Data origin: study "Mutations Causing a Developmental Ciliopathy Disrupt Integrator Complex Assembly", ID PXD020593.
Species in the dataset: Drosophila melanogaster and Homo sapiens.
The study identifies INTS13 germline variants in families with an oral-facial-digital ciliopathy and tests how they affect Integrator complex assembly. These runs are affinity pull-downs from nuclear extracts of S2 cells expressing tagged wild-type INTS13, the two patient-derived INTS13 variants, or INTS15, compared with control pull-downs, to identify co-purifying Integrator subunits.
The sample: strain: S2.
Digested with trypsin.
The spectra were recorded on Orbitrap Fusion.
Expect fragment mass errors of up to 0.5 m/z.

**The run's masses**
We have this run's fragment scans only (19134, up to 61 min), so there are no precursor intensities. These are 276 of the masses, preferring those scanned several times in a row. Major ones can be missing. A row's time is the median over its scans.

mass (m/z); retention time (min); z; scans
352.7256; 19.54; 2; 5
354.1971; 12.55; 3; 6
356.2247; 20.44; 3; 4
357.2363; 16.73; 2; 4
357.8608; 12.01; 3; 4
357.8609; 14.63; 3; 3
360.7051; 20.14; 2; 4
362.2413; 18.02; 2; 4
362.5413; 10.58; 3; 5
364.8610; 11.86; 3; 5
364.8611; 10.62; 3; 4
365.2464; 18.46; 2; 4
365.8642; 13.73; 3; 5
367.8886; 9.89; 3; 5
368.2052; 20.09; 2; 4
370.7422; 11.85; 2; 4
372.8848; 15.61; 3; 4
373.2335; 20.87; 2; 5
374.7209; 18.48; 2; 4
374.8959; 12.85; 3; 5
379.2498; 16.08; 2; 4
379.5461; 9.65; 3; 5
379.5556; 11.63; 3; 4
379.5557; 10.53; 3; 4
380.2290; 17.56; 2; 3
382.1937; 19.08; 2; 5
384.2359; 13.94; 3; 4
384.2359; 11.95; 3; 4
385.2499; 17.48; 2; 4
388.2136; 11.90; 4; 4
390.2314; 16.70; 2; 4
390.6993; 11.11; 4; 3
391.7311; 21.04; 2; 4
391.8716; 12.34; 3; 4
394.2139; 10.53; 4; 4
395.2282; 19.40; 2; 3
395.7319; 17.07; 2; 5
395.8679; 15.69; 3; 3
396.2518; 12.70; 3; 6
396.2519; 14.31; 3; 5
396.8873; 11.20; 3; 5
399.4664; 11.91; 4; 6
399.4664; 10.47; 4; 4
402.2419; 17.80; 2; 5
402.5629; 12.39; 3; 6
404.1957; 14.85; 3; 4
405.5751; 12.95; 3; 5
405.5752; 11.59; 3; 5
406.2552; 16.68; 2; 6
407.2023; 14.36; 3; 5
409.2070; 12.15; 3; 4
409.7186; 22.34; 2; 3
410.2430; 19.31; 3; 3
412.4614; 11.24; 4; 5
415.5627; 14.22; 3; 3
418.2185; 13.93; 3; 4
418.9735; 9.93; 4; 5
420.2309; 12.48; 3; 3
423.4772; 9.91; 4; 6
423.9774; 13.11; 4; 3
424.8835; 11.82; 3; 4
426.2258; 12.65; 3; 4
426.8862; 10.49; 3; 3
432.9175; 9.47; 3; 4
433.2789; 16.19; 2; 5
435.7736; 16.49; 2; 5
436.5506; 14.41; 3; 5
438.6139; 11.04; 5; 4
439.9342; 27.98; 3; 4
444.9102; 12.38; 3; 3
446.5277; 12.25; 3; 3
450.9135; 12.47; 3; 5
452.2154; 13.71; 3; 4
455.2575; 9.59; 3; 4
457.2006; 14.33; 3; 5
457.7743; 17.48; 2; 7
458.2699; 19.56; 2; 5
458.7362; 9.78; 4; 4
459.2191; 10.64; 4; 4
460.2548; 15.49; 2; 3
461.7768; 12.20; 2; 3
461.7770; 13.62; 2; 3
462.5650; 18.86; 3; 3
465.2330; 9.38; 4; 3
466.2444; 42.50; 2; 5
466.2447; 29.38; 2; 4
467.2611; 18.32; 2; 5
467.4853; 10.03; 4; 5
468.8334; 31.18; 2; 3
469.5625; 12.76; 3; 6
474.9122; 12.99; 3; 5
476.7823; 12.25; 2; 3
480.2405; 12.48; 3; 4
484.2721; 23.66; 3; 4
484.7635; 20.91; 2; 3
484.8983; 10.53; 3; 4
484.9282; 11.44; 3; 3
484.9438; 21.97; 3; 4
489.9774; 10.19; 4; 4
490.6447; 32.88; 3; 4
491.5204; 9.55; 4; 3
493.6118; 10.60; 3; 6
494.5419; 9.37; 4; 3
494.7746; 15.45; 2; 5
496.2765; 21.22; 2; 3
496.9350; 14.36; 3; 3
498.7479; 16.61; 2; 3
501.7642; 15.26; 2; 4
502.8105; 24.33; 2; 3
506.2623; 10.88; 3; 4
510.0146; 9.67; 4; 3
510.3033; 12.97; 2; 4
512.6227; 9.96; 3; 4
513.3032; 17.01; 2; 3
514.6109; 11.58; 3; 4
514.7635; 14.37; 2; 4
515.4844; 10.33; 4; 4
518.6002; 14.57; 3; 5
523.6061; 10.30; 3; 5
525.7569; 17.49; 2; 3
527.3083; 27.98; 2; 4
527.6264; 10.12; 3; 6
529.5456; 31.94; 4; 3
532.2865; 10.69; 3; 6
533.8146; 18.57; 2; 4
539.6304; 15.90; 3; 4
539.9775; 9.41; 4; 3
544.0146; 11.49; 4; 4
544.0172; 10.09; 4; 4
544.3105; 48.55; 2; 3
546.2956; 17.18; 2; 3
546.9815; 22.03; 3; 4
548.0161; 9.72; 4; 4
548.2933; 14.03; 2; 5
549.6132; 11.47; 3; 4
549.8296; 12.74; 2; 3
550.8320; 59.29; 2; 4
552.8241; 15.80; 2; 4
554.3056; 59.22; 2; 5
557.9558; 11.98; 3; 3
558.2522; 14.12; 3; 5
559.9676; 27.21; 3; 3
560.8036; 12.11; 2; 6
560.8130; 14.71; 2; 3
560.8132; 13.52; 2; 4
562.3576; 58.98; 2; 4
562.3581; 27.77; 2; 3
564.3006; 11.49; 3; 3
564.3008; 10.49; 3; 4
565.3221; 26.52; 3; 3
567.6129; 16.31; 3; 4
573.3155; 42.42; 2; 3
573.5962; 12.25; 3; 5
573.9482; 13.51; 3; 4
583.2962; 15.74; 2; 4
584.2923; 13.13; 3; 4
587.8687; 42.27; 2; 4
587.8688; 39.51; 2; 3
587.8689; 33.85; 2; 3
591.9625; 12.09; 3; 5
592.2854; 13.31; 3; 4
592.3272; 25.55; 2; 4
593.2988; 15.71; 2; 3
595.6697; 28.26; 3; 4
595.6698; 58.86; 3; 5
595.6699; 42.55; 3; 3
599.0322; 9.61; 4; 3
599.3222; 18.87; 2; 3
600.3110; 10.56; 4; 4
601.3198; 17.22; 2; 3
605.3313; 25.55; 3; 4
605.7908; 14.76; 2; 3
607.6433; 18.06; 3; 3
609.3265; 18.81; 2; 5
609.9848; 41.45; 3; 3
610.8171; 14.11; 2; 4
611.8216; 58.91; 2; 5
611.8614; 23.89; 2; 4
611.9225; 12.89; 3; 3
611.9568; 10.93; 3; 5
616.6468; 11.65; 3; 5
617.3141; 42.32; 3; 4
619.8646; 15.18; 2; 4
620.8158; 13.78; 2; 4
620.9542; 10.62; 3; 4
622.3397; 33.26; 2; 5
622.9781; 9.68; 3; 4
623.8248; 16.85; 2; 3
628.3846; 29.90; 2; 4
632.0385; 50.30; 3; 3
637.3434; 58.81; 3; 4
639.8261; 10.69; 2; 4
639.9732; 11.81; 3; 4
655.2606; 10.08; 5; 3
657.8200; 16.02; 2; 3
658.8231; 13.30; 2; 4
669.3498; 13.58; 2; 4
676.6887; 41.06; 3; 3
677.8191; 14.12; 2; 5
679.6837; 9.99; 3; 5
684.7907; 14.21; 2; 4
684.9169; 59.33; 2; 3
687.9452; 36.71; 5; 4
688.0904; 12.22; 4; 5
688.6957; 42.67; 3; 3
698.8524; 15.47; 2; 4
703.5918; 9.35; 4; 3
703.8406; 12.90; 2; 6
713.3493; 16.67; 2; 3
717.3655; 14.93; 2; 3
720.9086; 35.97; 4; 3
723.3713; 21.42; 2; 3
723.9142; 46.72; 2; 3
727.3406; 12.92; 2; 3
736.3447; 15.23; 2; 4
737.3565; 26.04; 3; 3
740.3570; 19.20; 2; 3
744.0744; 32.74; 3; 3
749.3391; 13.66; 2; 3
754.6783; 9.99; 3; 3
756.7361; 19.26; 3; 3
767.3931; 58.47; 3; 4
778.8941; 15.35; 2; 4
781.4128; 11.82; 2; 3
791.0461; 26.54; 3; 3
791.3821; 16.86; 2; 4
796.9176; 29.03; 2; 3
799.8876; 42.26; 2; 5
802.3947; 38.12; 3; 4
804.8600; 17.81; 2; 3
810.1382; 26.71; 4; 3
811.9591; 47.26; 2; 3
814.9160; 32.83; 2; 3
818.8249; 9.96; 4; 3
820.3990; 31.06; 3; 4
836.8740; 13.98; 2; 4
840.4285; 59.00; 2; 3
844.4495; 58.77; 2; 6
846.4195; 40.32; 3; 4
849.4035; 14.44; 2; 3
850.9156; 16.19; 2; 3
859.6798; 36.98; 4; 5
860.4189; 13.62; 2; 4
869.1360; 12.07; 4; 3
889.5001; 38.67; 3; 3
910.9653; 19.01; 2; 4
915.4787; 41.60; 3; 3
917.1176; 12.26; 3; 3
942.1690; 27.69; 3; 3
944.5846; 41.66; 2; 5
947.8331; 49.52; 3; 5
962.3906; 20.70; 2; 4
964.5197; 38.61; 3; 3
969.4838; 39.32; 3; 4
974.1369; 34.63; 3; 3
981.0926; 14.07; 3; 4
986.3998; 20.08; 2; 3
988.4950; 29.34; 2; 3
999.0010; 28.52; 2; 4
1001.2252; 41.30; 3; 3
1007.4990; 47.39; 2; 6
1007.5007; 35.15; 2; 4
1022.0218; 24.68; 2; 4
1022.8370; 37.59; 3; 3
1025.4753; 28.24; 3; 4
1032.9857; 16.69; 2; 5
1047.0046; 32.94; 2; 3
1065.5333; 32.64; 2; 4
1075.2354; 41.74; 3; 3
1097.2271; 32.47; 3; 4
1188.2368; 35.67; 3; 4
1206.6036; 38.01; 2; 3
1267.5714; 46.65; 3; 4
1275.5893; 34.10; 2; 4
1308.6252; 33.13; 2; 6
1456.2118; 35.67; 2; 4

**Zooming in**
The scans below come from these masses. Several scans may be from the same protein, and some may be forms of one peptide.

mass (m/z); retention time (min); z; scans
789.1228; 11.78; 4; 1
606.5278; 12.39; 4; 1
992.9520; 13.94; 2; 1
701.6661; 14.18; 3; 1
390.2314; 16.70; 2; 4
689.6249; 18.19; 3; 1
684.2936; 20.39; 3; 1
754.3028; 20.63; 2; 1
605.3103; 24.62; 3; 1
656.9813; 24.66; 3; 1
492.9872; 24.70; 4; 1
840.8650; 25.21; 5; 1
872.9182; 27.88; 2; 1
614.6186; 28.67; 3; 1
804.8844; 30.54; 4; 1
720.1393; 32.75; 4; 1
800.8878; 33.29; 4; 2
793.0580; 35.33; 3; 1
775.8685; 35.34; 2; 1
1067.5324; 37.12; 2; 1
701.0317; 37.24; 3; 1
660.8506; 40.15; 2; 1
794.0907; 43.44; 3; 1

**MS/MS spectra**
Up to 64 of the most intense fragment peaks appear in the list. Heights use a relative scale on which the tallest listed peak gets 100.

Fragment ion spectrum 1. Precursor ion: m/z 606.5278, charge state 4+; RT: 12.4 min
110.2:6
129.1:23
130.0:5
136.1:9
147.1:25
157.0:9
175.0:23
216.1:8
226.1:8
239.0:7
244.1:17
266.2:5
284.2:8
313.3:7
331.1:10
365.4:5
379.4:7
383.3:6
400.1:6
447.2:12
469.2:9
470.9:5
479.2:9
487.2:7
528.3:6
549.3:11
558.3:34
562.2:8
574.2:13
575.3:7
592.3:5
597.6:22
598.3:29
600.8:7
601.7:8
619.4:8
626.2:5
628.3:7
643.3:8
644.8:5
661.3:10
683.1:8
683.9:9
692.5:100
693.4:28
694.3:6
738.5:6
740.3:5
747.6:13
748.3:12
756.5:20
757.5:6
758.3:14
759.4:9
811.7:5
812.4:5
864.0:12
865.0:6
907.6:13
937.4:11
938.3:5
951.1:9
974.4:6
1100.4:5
Likeliest peptide: SSSSSSSSSQQPGRPSMPVDYHK
Confidence: confident
Alternative assignments: none in contention
Source protein: Cyclin-T (CycT, O96433)
Peak identities:
ion	m/z
y1 +K	147.1
y2 +H	284.2
y3 +Y	447.2
y4 +D	562.2
y5 +V	661.3
y6 +P	758.3
y12(2+)	692.5
y13(2+) +Q	756.5
y15(2+) +SQ	864.0
y16(2+) +S	907.6
y17(2+) +S	951.1
b2 +SS	175.0
b13(2+)	597.6
y1-18	129.1
y2-18	266.2
y5-18	643.3
y6-18	740.3
y13-18(2+)	747.6
b2-18	157.0
b3-18	244.1
b7-18	592.3
b4-18 or y5(2+)	331.1
immonium Y	136.1
y6 iso1	759.4

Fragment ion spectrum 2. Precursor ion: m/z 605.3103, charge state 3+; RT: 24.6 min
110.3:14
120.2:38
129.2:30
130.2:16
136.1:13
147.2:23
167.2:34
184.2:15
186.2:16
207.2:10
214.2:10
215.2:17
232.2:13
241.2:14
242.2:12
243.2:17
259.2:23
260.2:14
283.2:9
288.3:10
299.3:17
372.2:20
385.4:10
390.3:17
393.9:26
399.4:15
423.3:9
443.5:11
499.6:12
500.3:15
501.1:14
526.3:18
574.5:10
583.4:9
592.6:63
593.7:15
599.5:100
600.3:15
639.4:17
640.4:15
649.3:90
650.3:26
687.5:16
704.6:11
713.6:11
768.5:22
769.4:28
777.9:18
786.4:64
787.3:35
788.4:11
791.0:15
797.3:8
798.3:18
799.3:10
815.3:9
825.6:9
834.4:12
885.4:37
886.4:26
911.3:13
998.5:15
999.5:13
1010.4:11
Likeliest peptide: QMEELGQLVHPEYLK
Confidence: confident
Alternative assignments: none in contention
Source protein: RE74901p (CG14220, Q8MS11)
Peak identities:
ion	m/z
y1 +K	147.2
y3 +YL	423.3
y5 +PE	649.3
y6 +H	786.4
y6(2+)	393.9
y7 +V	885.4
y7(2+)	443.5
y8 +L	998.5
y10(2+) +GQ	592.6
y12(2+) +EL	713.6
y1-18	129.2
b3-17	372.2
b12-18(2+)	687.5
y2-17 or b2-17	243.2
y8(2+) or b4-18	500.3
b10(2+) or y10-18(2+)	583.4
b13(2+) or y13(2+)	777.9
b14(2+) or y14-18(2+)	834.4
precursor-18(3+)	599.5
immonium Y	136.1
y5 iso1	650.3
y6 iso1	787.3
y7 iso1	886.4

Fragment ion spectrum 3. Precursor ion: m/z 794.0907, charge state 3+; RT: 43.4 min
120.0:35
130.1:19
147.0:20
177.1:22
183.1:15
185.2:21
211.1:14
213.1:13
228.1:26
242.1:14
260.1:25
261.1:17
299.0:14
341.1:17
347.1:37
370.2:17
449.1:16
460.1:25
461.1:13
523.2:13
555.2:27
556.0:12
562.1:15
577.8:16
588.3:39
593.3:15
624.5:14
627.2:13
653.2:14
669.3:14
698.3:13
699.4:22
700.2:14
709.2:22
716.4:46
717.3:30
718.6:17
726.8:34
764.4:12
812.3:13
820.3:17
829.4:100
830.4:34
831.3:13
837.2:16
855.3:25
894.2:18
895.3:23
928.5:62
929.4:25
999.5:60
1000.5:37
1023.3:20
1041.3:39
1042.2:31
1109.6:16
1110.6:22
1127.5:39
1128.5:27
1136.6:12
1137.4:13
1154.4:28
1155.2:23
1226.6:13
Likeliest peptide: GFQGEM[+15.9949]DLFLVQAVLQQLSLK
Confidence: confident
Alternative assignments: none in contention
Source protein: Golgi to ER traffic protein 4 homolog (CG9853, Q9VN19)
Peak identities:
ion	m/z
y1 +K	147.0
y2 +L	260.1
y3 +S	347.1
y4 +L	460.1
y5 +Q	588.3
y6 +Q	716.4
y7 +L	829.4
y8 +V	928.5
y9 +A	999.5
y10 +Q	1127.5
y11 +V	1226.6
b8	894.2
b9 +F	1041.3
b10 +L	1154.4
b10(2+)	577.8
b11(2+) +V	627.2
b13(2+) +QA	726.8
y6-18	698.3
y10-18	1109.6
y10-18(2+)	555.2
b9-18	1023.3
immonium F	120.0
y7 iso1	830.4
y8 iso1	929.4
y9 iso1	1000.5
b9 iso1	1042.2
y10 iso1	1128.5
b10 iso1	1155.2

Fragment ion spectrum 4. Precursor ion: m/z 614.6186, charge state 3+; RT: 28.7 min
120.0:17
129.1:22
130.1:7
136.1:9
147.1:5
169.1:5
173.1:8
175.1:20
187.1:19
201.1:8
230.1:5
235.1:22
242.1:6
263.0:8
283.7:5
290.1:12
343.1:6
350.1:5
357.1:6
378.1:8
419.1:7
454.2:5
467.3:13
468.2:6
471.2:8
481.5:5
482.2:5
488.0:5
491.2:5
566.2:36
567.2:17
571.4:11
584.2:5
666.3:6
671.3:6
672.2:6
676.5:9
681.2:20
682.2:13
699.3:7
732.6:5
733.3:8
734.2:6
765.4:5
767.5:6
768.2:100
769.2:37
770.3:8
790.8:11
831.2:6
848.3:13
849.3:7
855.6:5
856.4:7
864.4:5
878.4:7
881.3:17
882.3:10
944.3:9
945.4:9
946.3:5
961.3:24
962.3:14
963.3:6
Likeliest peptide: MMDLKDNLISDFEDR
Confidence: confident
Alternative assignments: none in contention
Source protein: RE74901p (CG14220, Q8MS11)
Peak identities:
ion	m/z
y1 +R	175.1
y2 +D	290.1
y3 +E	419.1
y4 +F	566.2
y5 +D	681.2
y6 +S	768.2
y7 +I	881.3
y11(2+)	676.5
y13(2+) +DL	790.8
b2 +MM	263.0
b3 +D	378.1
b4 +L	491.2
b7 +KDN	848.3
b8 +L	961.3
b7-17	831.2
b8-17	944.3
a2	235.1
a3	350.1
immonium F	120.0
y4 iso1	567.2
y6 iso1	769.2
b7 iso1	849.3
y7 iso1	882.3
b8 iso1	962.3

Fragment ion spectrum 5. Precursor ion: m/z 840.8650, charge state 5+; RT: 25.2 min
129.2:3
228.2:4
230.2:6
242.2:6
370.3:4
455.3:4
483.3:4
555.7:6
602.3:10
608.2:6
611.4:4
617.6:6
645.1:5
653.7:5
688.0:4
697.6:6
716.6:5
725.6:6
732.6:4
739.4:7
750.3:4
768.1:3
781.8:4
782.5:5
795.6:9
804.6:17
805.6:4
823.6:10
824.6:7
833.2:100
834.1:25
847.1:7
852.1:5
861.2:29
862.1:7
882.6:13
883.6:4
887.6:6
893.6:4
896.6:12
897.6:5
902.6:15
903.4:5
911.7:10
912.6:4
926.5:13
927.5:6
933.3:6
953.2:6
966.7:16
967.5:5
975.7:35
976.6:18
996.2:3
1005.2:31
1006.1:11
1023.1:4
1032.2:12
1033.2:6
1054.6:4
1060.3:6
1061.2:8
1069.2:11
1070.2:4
Likeliest peptide: none found

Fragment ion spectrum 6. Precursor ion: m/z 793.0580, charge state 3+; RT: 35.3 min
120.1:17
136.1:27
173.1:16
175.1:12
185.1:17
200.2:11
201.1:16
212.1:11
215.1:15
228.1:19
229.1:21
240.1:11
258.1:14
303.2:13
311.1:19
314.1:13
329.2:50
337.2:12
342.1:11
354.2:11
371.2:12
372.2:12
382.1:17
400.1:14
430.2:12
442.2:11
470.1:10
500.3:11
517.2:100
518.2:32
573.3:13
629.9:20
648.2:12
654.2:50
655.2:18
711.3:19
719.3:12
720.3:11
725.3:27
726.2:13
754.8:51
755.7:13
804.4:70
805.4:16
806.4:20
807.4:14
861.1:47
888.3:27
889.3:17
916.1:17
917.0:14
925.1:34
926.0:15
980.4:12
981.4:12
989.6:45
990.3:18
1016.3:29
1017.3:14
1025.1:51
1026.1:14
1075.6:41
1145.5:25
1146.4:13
Likeliest peptide: GGITAEQIVSYLEQYAHPNMR
Confidence: confident
Alternative assignments: none in contention
Source protein: General transcription factor IIH subunit 4 (mrn, Q9VUR1)
Peak identities:
ion	m/z
y1 +R	175.1
y4 +PNM	517.2
y5 +H	654.2
y6 +A	725.3
y7 +Y	888.3
y8 +Q	1016.3
y9 +E	1145.5
y9(2+)	573.3
y10(2+) +L	629.9
y11(2+) +Y	711.3
y12(2+) +S	754.8
y13(2+) +V	804.4
y14(2+) +I	861.1
y15(2+) +Q	925.1
y16(2+) +E	989.6
y17(2+) +A	1025.1
y18(2+) +T	1075.6
b3 +GGI	228.1
b4 +T	329.2
b5 +A	400.1
b4-18	311.1
b5-18	382.1
a3	200.2
a5	372.2
immonium Y	136.1
y4 iso1	518.2
y5 iso1	655.2
y6 iso1	726.2
y7 iso1	889.3
y8 iso1	1017.3
y9 iso1	1146.4

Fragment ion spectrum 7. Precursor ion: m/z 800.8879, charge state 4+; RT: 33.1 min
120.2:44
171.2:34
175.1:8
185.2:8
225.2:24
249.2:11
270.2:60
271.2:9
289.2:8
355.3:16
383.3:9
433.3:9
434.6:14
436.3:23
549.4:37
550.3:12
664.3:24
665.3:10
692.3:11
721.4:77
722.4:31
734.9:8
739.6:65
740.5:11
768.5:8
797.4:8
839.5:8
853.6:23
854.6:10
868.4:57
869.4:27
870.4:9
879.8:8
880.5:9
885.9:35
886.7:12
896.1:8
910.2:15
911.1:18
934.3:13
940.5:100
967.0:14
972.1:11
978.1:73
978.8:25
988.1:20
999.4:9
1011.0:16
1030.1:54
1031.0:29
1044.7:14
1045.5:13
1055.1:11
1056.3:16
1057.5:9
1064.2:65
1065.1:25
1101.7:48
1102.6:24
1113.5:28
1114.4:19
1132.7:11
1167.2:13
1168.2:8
Likeliest peptide: IGVLYFDEHPEAAHSGPPGLGGMFGDIFNR
Confidence: confident
Alternative assignments: none in contention
Source protein: Golgi to ER traffic protein 4 homolog (CG9853, Q9VN19)
Peak identities:
ion	m/z
y1 +R	175.1
y2 +N	289.2
y3 +F	436.3
y4 +I	549.4
y5 +D	664.3
y6 +G	721.4
y7 +F	868.4
y8 +M	999.4
y10 +GG	1113.5
y14(2+)	739.6
y21(2+)	1064.2
y22(2+) +H	1132.7
y25(3+) +FDE	885.9
y26(3+) +Y	940.5
y27(3+) +L	978.1
y28(3+) +V	1011.0
y29(3+) +G	1030.1
b2 +IG	171.2
b3 +V	270.2
b4 +L	383.3
b17(2+)	911.1
b19(2+) +PG	988.1
b20(2+) +L	1044.7
b22(2+) +GG	1101.7
b23(2+) +M	1167.2
y21-18(2+)	1055.1
b16-18(2+)	853.6
a4	355.3
y17(2+) or y25-18(3+)	879.8
immonium F	120.2
y4 iso1	550.3
y5 iso1	665.3
y6 iso1	722.4
y7 iso1	869.4
y10 iso1	1114.4

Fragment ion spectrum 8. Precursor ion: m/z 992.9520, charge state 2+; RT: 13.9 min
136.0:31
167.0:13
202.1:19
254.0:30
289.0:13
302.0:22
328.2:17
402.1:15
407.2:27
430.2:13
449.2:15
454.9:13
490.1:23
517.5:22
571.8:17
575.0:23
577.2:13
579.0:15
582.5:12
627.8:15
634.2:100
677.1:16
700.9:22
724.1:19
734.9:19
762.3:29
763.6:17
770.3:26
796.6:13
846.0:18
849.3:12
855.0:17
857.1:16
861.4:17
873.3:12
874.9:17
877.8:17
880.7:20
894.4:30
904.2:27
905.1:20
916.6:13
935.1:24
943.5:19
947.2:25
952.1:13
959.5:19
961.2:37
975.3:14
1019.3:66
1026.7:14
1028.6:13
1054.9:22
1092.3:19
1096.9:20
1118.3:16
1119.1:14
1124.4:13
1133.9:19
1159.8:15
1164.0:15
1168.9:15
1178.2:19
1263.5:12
Likeliest peptide: LSAYGSSGGSVDAAQGSGSGGGR
Confidence: probable
Alternative assignments: none in contention
Source protein: Serine/threonine-protein kinase minibrain (mnb, P49657)
Peak identities:
ion	m/z
y3 +GGR	289.0
y6 +GSG	490.1
y7 +S	577.2
y8 +G	634.2
y11 +AAQ	904.2
y12 +D	1019.3
y13 +V	1118.3
y4-18	328.2
b3-18	254.0
b10-18	849.3
a4	407.2
y9 or b9-18	762.3
immonium Y	136.0
y13 iso1	1119.1

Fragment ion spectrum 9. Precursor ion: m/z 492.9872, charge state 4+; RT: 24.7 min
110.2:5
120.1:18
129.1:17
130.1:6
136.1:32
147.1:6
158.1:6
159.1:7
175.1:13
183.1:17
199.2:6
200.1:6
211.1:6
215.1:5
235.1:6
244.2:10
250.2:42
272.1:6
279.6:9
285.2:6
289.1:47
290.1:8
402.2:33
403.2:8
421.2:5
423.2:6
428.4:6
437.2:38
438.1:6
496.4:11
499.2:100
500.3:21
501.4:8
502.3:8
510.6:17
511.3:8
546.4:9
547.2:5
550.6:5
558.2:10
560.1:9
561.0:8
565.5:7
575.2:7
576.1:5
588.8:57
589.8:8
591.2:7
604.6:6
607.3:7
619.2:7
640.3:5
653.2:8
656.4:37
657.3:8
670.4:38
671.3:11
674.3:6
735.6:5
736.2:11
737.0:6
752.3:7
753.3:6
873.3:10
Likeliest peptide: KDDDVYHFVGYMPIGGR
Confidence: confident
Alternative assignments: none in contention
Source protein: Ubiquitin carboxyl-terminal hydrolase (Uch-L5, Q9XZ61)
Peak identities:
ion	m/z
y1 +R	175.1
y3 +GG	289.1
y4 +I	402.2
y5 +P	499.2
y5(2+)	250.2
b2 +KD	244.2
b6	736.2
b7 +H	873.3
b7(2+)	437.2
b8(2+) +F	510.6
b9(2+) +V	560.1
b10(2+) +G	588.8
b11(2+) +Y	670.4
y1-17	158.1
y3-17	272.1
immonium F	120.1
immonium Y	136.1
y4 iso1	403.2
y5 iso1	500.3

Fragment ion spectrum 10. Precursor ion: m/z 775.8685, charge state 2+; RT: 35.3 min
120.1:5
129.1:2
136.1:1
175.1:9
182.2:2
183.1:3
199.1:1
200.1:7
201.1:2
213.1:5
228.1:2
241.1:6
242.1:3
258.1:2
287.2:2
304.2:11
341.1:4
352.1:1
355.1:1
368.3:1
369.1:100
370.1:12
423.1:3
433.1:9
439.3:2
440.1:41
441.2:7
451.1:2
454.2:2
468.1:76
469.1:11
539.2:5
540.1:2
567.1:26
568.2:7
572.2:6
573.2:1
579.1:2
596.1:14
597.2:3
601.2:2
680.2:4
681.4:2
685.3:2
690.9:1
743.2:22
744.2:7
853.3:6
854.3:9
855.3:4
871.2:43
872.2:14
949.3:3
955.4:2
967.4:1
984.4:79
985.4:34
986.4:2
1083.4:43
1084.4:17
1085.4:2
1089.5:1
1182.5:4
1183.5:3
Likeliest peptide: NDAGAFMGGYVRHR
Confidence: likely
Alternative assignments: none in contention
Source protein: Supernumerary limbs, isoform B (slmb, A0A0B4KHK1), if the peptide is right
Peak identities:
ion	m/z
y1 +R	175.1
y3 +RH	468.1
b10	984.4
b11 +V	1083.4
b2-17	213.1
b4-17	341.1
b10-17	967.4
immonium F	120.1
immonium Y	136.1
y3 iso1	469.1
b10 iso1	985.4
b11 iso1	1084.4

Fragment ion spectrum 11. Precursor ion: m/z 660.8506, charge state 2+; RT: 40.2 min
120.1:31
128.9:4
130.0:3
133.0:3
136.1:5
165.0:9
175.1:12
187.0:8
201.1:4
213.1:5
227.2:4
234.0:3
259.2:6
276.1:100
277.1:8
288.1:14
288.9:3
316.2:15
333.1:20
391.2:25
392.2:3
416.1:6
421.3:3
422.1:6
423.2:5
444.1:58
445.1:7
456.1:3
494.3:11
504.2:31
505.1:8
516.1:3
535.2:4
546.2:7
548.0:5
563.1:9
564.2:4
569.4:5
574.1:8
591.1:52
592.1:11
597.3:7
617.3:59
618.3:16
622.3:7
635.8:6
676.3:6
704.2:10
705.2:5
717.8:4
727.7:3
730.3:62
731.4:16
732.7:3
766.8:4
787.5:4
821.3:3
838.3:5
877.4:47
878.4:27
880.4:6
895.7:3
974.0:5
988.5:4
Likeliest peptide: [-17.0265]-QGFQFLLLDTR
Confidence: confident
Alternative assignments: none in contention
Source protein: General transcription factor IIH subunit 4 (mrn, Q9VUR1)
Peak identities:
ion	m/z
y1 +R	175.1
y2 +T	276.1
y3 +D	391.2
y4 +L	504.2
y5 +L	617.3
y6 +L	730.3
y7 +F	877.4
b3 +[-17.0265]-QGF	316.2
b4 +Q	444.1
b5 +F	591.1
b6 +L	704.2
y8-17	988.5
y8-18(2+)	494.3
b5-17	574.1
a3	288.1
a4	416.1
a6	676.3
immonium F	120.1
y3 iso1	392.2
b4 iso1	445.1
y4 iso1	505.1
b5 iso1	592.1
y5 iso1	618.3
b6 iso1	705.2
y6 iso1	731.4
y7 iso1	878.4

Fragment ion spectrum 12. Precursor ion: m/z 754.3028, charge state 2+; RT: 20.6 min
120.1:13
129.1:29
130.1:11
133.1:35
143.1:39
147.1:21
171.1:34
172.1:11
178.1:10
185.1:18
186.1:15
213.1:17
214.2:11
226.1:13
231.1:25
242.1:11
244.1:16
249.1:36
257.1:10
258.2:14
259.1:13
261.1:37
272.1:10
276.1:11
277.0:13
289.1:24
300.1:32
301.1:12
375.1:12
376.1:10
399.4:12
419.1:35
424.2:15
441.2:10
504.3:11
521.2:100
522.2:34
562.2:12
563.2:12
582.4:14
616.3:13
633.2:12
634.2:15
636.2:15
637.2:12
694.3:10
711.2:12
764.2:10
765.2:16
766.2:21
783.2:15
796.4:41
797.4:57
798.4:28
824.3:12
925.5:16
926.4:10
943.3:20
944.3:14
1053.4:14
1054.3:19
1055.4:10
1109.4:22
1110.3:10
Likeliest peptide: EFC[+57.0215]QC[+57.0215]FDPYNK
Confidence: confident
Alternative assignments: none in contention
Source protein: Ubiquitin carboxyl-terminal hydrolase (Uch-L5, Q9XZ61)
Peak identities:
ion	m/z
y1 +K	147.1
y2 +N	261.1
y3 +Y	424.2
y4 +P	521.2
y5 +D	636.2
y6 +F	783.2
y7 +C[+57.0215]	943.3
y9(2+) +C[+57.0215]Q	616.3
b2 +EF	277.0
y1-18	129.1
y2-17	244.1
y4-17	504.3
y8-18	1053.4
b3-18	419.1
a2	249.1
immonium F	120.1
y4 iso1	522.2
y7 iso1	944.3

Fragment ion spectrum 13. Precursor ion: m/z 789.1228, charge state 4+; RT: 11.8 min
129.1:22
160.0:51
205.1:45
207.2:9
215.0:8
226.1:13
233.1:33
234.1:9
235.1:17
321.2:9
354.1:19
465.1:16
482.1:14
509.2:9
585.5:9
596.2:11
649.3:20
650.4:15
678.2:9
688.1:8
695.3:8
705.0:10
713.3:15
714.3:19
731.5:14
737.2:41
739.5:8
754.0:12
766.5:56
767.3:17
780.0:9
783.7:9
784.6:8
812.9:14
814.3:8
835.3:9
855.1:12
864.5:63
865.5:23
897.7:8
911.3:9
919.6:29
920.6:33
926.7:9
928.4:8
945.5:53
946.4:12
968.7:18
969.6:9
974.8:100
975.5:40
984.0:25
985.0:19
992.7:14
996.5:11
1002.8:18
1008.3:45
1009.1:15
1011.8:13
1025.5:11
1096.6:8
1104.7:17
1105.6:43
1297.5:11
Likeliest peptide: MTSGSKPQQPQQQPVPHPSASNSSASGMSSK
Confidence: confident
Alternative assignments: none in contention
Source protein: Cyclin-T (CycT, O96433)
Peak identities:
ion	m/z
y3 +SSK	321.2
y5 +GM	509.2
y6 +S	596.2
y14	1297.5
y16(2+) +PH	766.5
y18(2+) +PV	864.5
y20(2+) +QQ	992.7
y22(3+) +PQ	737.2
y23(3+) +Q	780.0
y25(3+) +PQ	855.1
y26(3+) +K	897.7
y27(3+) +S	926.7
y29(3+) +SG	974.8
y30(3+) +T	1008.3
b2 +MT	233.1
y1-18	129.1
b2-18	215.0
a2	205.1
y7-18 or y14(2+)	649.3
y19(2+) or b9-17	928.4
b10-17 or y11-17	1025.5

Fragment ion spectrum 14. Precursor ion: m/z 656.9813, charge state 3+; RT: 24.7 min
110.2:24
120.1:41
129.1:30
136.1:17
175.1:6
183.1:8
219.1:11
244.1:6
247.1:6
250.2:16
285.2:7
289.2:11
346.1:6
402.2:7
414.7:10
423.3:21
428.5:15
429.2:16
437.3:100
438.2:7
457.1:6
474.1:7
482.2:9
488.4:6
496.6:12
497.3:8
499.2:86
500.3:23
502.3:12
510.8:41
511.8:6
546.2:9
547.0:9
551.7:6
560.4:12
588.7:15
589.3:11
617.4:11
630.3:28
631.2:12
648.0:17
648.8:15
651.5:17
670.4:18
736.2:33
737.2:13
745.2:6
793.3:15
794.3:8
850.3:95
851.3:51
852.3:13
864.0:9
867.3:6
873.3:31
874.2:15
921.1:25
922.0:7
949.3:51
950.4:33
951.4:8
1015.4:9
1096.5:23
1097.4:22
Same neutral mass as scan 9, at another charge and at about the same time. Recurring here: scan 9's b9(2+), b10(2+), b11(2+), y1, y3, y4, y5 and y5(2+).
Likeliest peptide: KDDDVYHFVGYMPIGGR
Confidence: confident
Alternative assignments: none in contention
Source protein: Ubiquitin carboxyl-terminal hydrolase (Uch-L5, Q9XZ61)
Peak identities:
ion	m/z
y1 +R	175.1
y3 +GG	289.2
y4 +I	402.2
y5 +P	499.2
y5(2+)	250.2
y6 +M	630.3
y7 +Y	793.3
y8 +G	850.3
y9 +V	949.3
y10 +F	1096.5
y11(2+) +H	617.4
y16(2+)	921.1
b2 +KD	244.1
b4 +DD	474.1
b6 +VY	736.2
b7 +H	873.3
b7(2+)	437.3
b8(2+) +F	510.8
b9(2+) +V	560.4
b10(2+) +G	588.7
b11(2+) +Y	670.4
y5-17	482.2
b4-17	457.1
immonium F	120.1
immonium Y	136.1
y5 iso1	500.3
y6 iso1	631.2
b6 iso1	737.2
y7 iso1	794.3
y8 iso1	851.3
b7 iso1	874.2
y9 iso1	950.4

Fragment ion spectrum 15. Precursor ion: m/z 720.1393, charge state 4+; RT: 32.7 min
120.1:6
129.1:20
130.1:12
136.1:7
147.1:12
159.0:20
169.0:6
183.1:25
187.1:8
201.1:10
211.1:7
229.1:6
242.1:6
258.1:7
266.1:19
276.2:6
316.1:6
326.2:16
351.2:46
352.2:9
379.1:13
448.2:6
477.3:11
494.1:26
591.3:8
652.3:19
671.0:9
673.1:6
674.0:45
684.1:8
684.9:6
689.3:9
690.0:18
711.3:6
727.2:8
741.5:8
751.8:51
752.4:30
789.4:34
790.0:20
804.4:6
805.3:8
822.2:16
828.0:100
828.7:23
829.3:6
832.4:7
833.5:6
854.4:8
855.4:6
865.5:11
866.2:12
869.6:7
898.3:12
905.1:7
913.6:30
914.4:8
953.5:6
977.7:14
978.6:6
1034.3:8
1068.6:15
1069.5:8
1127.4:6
Likeliest peptide: EGPIDLGEIKSEQNWIDVVRPIIEK
Confidence: confident
Alternative assignments: none in contention
Source protein: Ubiquitin carboxyl-terminal hydrolase (Uch-L5, Q9XZ61)
Peak identities:
ion	m/z
y1 +K	147.1
y2 +E	276.2
y7	854.4
y8 +V	953.5
y8(2+)	477.3
y9 +D	1068.6
y10(2+) +I	591.3
y12(2+) +NW	741.5
y13(2+) +Q	805.3
y15(2+) +SE	913.6
y16(2+) +K	977.7
y16(3+)	652.3
y17(2+) +I	1034.3
y19(2+) +GE	1127.4
y19(3+)	751.8
y20(3+) +L	789.4
y21(3+) +D	828.0
y22(3+) +I	865.5
b2 +EG	187.1
y1-18	129.1
y2-18	258.1
b2-18	169.0
b3-18	266.1
b4-18	379.1
b5-18	494.1
b13-18(2+) or y17(3+)	690.0
immonium W	159.0
y7 iso1	855.4
y9 iso1	1069.5

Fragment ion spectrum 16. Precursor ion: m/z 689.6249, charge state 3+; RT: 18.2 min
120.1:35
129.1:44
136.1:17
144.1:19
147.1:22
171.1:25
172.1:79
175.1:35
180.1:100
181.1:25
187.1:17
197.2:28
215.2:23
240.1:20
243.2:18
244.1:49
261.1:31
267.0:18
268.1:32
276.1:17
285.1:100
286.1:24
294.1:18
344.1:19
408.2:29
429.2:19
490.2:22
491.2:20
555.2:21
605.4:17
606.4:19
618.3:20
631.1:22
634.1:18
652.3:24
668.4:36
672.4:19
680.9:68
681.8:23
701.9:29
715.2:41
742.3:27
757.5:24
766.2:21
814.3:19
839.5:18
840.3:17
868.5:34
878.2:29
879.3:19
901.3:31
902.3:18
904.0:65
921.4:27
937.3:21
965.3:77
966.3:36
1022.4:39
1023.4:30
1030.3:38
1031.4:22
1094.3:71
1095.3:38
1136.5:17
Likeliest peptide: LM[+15.9949]AGFEEDDADDHDTTLR
Confidence: confident
Alternative assignments: none in contention
Source protein: Golgi to ER traffic protein 4 homolog (CG9853, Q9VN19)
Peak identities:
ion	m/z
y1 +R	175.1
y4 +TTL	490.2
y5 +D	605.4
y6 +H	742.3
y7(2+) +D	429.2
y12(2+)	701.9
y15(2+) +GFE	868.5
y16(2+) +A	904.0
y17(3+) +M[+15.9949]	652.3
b2 +LM[+15.9949]	261.1
y13-18(2+)	757.5
b2-18	243.2
immonium F	120.1

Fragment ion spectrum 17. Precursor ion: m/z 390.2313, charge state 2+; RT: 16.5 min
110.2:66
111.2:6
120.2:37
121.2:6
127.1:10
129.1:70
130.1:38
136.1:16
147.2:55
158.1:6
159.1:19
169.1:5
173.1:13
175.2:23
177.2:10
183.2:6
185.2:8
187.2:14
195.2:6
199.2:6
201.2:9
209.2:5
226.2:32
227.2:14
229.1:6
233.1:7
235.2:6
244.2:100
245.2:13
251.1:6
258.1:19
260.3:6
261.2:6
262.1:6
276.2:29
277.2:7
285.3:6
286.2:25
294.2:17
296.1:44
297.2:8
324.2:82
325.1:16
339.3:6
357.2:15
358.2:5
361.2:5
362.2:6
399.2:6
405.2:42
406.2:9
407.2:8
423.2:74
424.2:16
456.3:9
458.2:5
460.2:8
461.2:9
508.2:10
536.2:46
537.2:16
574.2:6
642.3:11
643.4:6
Likeliest peptide: unassigned

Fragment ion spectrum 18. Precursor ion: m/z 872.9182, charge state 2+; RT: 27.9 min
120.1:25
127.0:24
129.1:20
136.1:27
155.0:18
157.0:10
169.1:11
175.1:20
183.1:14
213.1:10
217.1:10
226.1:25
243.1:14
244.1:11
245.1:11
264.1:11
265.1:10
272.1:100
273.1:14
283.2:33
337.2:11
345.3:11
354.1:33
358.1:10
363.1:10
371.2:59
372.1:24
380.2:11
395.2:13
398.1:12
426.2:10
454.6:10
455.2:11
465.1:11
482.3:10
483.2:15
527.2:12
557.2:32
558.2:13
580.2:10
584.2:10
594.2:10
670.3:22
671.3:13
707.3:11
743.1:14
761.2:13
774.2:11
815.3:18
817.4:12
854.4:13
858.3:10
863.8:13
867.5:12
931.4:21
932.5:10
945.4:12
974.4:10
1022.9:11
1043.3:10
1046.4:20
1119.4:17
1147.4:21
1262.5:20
Likeliest peptide: GPQAEDTDNFLWVPR
Confidence: confident
Alternative assignments: none in contention
Source protein: Golgi to ER traffic protein 4 homolog (CG9853, Q9VN19)
Peak identities:
ion	m/z
y1 +R	175.1
y2 +P	272.1
y3 +V	371.2
y4 +W	557.2
y5 +L	670.3
y6 +F	817.4
y7 +N	931.4
y8 +D	1046.4
y9 +T	1147.4
y10 +D	1262.5
b2 +GP	155.0
b3 +Q	283.2
b4 +A	354.1
b5 +E	483.2
y1-18	157.0
b5-18	465.1
b6-18	580.2
a2	127.0
a5	455.2
precursor-18(2+)	863.8
immonium F	120.1
y4 iso1	558.2
y5 iso1	671.3
y7 iso1	932.5

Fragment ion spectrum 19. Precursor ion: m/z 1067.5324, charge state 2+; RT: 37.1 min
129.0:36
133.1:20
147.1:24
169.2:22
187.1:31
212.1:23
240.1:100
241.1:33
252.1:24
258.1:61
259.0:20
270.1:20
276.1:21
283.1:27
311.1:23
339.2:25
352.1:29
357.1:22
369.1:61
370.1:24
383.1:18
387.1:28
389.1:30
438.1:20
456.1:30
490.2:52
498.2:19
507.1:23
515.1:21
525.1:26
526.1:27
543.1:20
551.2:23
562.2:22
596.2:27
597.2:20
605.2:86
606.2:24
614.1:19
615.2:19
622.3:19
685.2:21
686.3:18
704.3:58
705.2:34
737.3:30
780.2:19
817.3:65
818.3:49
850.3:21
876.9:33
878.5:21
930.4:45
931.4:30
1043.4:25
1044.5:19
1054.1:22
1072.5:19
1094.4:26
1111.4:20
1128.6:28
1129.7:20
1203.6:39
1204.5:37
Likeliest peptide: EQESSAADLC[+57.0215]LLLVDTLEK
Confidence: confident
Alternative assignments: none in contention
Source protein: Golgi to ER traffic protein 4 homolog (CG9853, Q9VN19)
Peak identities:
ion	m/z
y1 +K	147.1
y2 +E	276.1
y3 +L	389.1
y4 +T	490.2
y5 +D	605.2
y6 +V	704.3
y7 +L	817.3
y8 +L	930.4
y10 +C[+57.0215]L	1203.6
b2 +EQ	258.1
b3 +E	387.1
y1-18	129.0
b2-18	240.1
b3-18	369.1
b4-18	456.1
b5-18	543.1
b6-18	614.1
b6-17	615.2
b7-18	685.2
y5 iso1	606.2
y6 iso1	705.2

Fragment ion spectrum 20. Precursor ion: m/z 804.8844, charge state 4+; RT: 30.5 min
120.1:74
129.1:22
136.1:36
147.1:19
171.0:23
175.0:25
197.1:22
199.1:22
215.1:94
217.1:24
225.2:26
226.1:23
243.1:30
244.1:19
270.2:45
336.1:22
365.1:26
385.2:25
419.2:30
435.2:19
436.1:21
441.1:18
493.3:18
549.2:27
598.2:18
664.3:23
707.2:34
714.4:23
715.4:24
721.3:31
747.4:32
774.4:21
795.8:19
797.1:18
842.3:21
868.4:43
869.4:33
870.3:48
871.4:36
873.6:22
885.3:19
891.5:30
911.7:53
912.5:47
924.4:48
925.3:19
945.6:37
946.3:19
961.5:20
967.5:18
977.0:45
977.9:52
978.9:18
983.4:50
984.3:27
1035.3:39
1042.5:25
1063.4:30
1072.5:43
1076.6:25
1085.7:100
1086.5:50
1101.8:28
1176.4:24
Relative to scan 7, this peptide measures about 15.99 Da heavier. The peaks in common include scan 7's b3, b22(2+), y1, y3, y4, y5, y6 and y7. Shifted by that mass, divided by the ion's charge: scan 7's y14(2+) to 747.4, y25(3+) to 891.5, y26(3+) to 945.6, y27(3+) to 983.4, y29(3+) to 1035.3.
Likeliest peptide: IGVLYFDEHPEAAHSGPPGLGGM[+15.9949]FGDIFNR
Confidence: confident
Alternative assignments: none in contention
Source protein: Golgi to ER traffic protein 4 homolog (CG9853, Q9VN19)
Peak identities:
ion	m/z
y1 +R	175.0
y3 +FN	436.1
y4 +I	549.2
y5 +D	664.3
y6 +G	721.3
y7 +F	868.4
y9 +GM[+15.9949]	1072.5
y14(2+)	747.4
y24(3+)	842.3
y25(3+) +F	891.5
y26(3+) +Y	945.6
y27(3+) +L	983.4
y29(3+) +GV	1035.3
b2 +IG	171.0
b3 +V	270.2
b22(2+)	1101.8
b28(3+)	977.0
y3-17	419.2
b4-18	365.1
immonium F	120.1
immonium Y	136.1

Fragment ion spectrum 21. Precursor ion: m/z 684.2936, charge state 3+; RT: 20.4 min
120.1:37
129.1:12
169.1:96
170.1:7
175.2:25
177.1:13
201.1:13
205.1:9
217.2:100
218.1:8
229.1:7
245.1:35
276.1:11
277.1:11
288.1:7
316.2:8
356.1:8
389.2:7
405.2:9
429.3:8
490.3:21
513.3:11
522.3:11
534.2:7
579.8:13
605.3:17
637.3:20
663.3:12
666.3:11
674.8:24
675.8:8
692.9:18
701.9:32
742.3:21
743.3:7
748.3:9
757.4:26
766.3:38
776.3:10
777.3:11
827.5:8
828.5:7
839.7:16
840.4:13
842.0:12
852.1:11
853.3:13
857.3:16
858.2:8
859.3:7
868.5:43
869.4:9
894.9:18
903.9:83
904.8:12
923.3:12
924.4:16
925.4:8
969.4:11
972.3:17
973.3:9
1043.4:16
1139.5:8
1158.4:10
Relative to scan 16, the neutral mass is about 15.99 Da lighter. Shared peaks include scan 16's y1, y4, y5, y6, y7(2+), y12(2+), y15(2+) and y16(2+). Moved by the same mass: that scan's b2 to 245.1.
Likeliest peptide: LMAGFEEDDADDHDTTLR
Confidence: confident
Alternative assignments: none in contention
Source protein: Golgi to ER traffic protein 4 homolog (CG9853, Q9VN19)
Peak identities:
ion	m/z
y1 +R	175.2
y3 +TL	389.2
y4 +T	490.3
y5 +D	605.3
y6 +H	742.3
y7 +D	857.3
y7(2+)	429.3
y8 +D	972.3
y9 +A	1043.4
y9(2+)	522.3
y10 +D	1158.4
y10(2+)	579.8
y11(2+) +D	637.3
y12(2+) +E	701.9
y13(2+) +E	766.3
y14(2+) +F	839.7
y15(2+) +G	868.5
y16(2+) +A	903.9
y17(2+) +M	969.4
b2 +LM	245.1
b3 +A	316.2
y9-18(2+)	513.3
y12-18(2+)	692.9
y13-18(2+)	757.4
y16-18(2+)	894.9
b4-17	356.1
a2	217.2
immonium F	120.1
y6 iso1	743.3
y7 iso1	858.2
y8 iso1	973.3

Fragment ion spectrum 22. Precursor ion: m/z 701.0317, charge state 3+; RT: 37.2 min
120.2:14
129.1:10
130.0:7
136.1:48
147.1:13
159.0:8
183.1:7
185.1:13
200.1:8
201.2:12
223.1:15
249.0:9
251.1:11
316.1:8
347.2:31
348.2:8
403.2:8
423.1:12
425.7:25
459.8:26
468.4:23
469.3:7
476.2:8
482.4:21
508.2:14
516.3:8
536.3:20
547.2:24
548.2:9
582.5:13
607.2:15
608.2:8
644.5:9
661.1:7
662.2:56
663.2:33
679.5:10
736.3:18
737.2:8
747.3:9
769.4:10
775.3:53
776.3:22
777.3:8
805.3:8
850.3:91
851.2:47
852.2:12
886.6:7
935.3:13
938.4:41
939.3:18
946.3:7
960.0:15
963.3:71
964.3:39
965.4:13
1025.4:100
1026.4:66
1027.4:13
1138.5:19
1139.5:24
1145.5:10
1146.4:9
Likeliest peptide: GLDHIAENILSYLDAESLK
Confidence: confident
Alternative assignments: none in contention
Source protein: Supernumerary limbs, isoform B (slmb, A0A0B4KHK1)
Peak identities:
ion	m/z
y1 +K	147.1
y3 +SL	347.2
y4 +E	476.2
y5 +A	547.2
y6 +D	662.2
y7 +L	775.3
y8 +Y	938.4
y9 +S	1025.4
y10 +L	1138.5
y17(3+)	644.5
b4	423.1
b5 +I	536.3
b6 +A	607.2
b7 +E	736.3
b8 +N	850.3
b8(2+)	425.7
b9 +I	963.3
b9(2+)	482.4
b11(2+) +LS	582.5
y1-18	129.1
b9-17	946.3
b11-18	1145.5
immonium Y	136.1
y5 iso1	548.2
b6 iso1	608.2
b7 iso1	737.2
y7 iso1	776.3
b8 iso1	851.2
y8 iso1	939.3
b9 iso1	964.3
y9 iso1	1026.4
b11-18 iso1	1146.4

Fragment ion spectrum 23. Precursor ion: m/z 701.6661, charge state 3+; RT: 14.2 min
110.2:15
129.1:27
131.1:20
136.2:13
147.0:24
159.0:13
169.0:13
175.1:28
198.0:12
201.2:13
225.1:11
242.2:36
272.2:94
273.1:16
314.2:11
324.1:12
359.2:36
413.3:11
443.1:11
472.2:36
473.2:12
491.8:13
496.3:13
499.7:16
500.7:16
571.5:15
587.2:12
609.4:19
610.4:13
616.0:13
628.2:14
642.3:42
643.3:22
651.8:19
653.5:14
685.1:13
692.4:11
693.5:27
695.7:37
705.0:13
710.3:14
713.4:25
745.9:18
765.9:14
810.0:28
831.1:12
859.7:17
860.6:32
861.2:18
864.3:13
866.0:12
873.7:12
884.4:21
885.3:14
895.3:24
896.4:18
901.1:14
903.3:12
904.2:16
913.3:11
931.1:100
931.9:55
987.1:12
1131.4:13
Likeliest peptide: AYAHGGASDTSNSGNAGILSPR
Confidence: probable
Alternative assignments: none in contention
Source protein: Maternal protein pumilio (pum, P25822)
Peak identities:
ion	m/z
y1 +R	175.1
y2 +P	272.2
y3 +S	359.2
y4 +L	472.2
y6 +GI	642.3
y7 +A	713.4
y9 +GN	884.4
y12(2+) +SNS	587.2
y18(2+)	831.1
b4	443.1
b7 +GGA	628.2
b11-18(2+)	500.7
y4 iso1	473.2
y6 iso1	643.3
y9 iso1	885.3

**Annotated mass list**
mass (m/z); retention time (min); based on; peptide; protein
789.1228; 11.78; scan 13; MTSGSKPQQPQQQPVPHPSASNSSASGMSSK; CycT
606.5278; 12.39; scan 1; SSSSSSSSSQQPGRPSMPVDYHK; CycT
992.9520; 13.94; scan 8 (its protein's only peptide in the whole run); LSAYGSSGGSVDAAQGSGSGGGR; mnb (rests on one peptide)
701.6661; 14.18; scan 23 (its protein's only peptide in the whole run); AYAHGGASDTSNSGNAGILSPR; pum (rests on one peptide)
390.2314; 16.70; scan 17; unassigned; -
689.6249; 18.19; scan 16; LM[+15.9949]AGFEEDDADDHDTTLR; CG9853
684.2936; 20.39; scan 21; LMAGFEEDDADDHDTTLR; CG9853
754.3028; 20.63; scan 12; EFC[+57.0215]QC[+57.0215]FDPYNK; Uch-L5
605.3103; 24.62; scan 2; QMEELGQLVHPEYLK; RE74901p (Q8MS11)
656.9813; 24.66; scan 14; KDDDVYHFVGYMPIGGR; Uch-L5
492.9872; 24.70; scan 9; KDDDVYHFVGYMPIGGR; Uch-L5
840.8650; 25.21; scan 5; unassigned; -
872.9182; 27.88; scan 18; GPQAEDTDNFLWVPR; CG9853
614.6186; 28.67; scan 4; MMDLKDNLISDFEDR; RE74901p (Q8MS11)
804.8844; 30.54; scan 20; IGVLYFDEHPEAAHSGPPGLGGM[+15.9949]FGDIFNR; CG9853
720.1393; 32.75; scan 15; EGPIDLGEIKSEQNWIDVVRPIIEK; Uch-L5
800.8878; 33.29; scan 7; IGVLYFDEHPEAAHSGPPGLGGMFGDIFNR; CG9853
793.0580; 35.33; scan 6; GGITAEQIVSYLEQYAHPNMR; mrn
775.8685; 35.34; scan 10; NDAGAFMGGYVRHR (uncertain); slmb, if the peptide is right
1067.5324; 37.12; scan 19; EQESSAADLC[+57.0215]LLLVDTLEK; CG9853
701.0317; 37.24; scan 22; GLDHIAENILSYLDAESLK; slmb
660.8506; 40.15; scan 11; [-17.0265]-QGFQFLLLDTR; mrn
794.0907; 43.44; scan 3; GFQGEM[+15.9949]DLFLVQAVLQQLSLK; CG9853

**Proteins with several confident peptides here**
- Scans 1 and 13: 2 peptides of Cyclin-T (CycT, O96433). These scans cover residues 441-463 and 483-513 of its 1097 residues.
- Scans 2 and 4: 2 peptides of RE74901p (CG14220, Q8MS11). These scans cover residues 75-89 and 135-149 of its 327 residues.
- Scans 3, 7, 16, 18, 19, 20 and 21: 5 peptides of Golgi to ER traffic protein 4 homolog (CG9853, Q9VN19). These scans cover residues 76-94, 96-110, 190-210 and 283-330 of its 339 residues.
- Scans 6 and 11: 2 peptides of General transcription factor IIH subunit 4 (mrn, Q9VUR1). These scans cover residues 222-232 and 387-407 of its 499 residues.
- Scans 9, 12, 14 and 15: 3 peptides of Ubiquitin carboxyl-terminal hydrolase (Uch-L5, Q9XZ61). These scans cover residues 114-124, 156-172 and 181-205 of its 324 residues.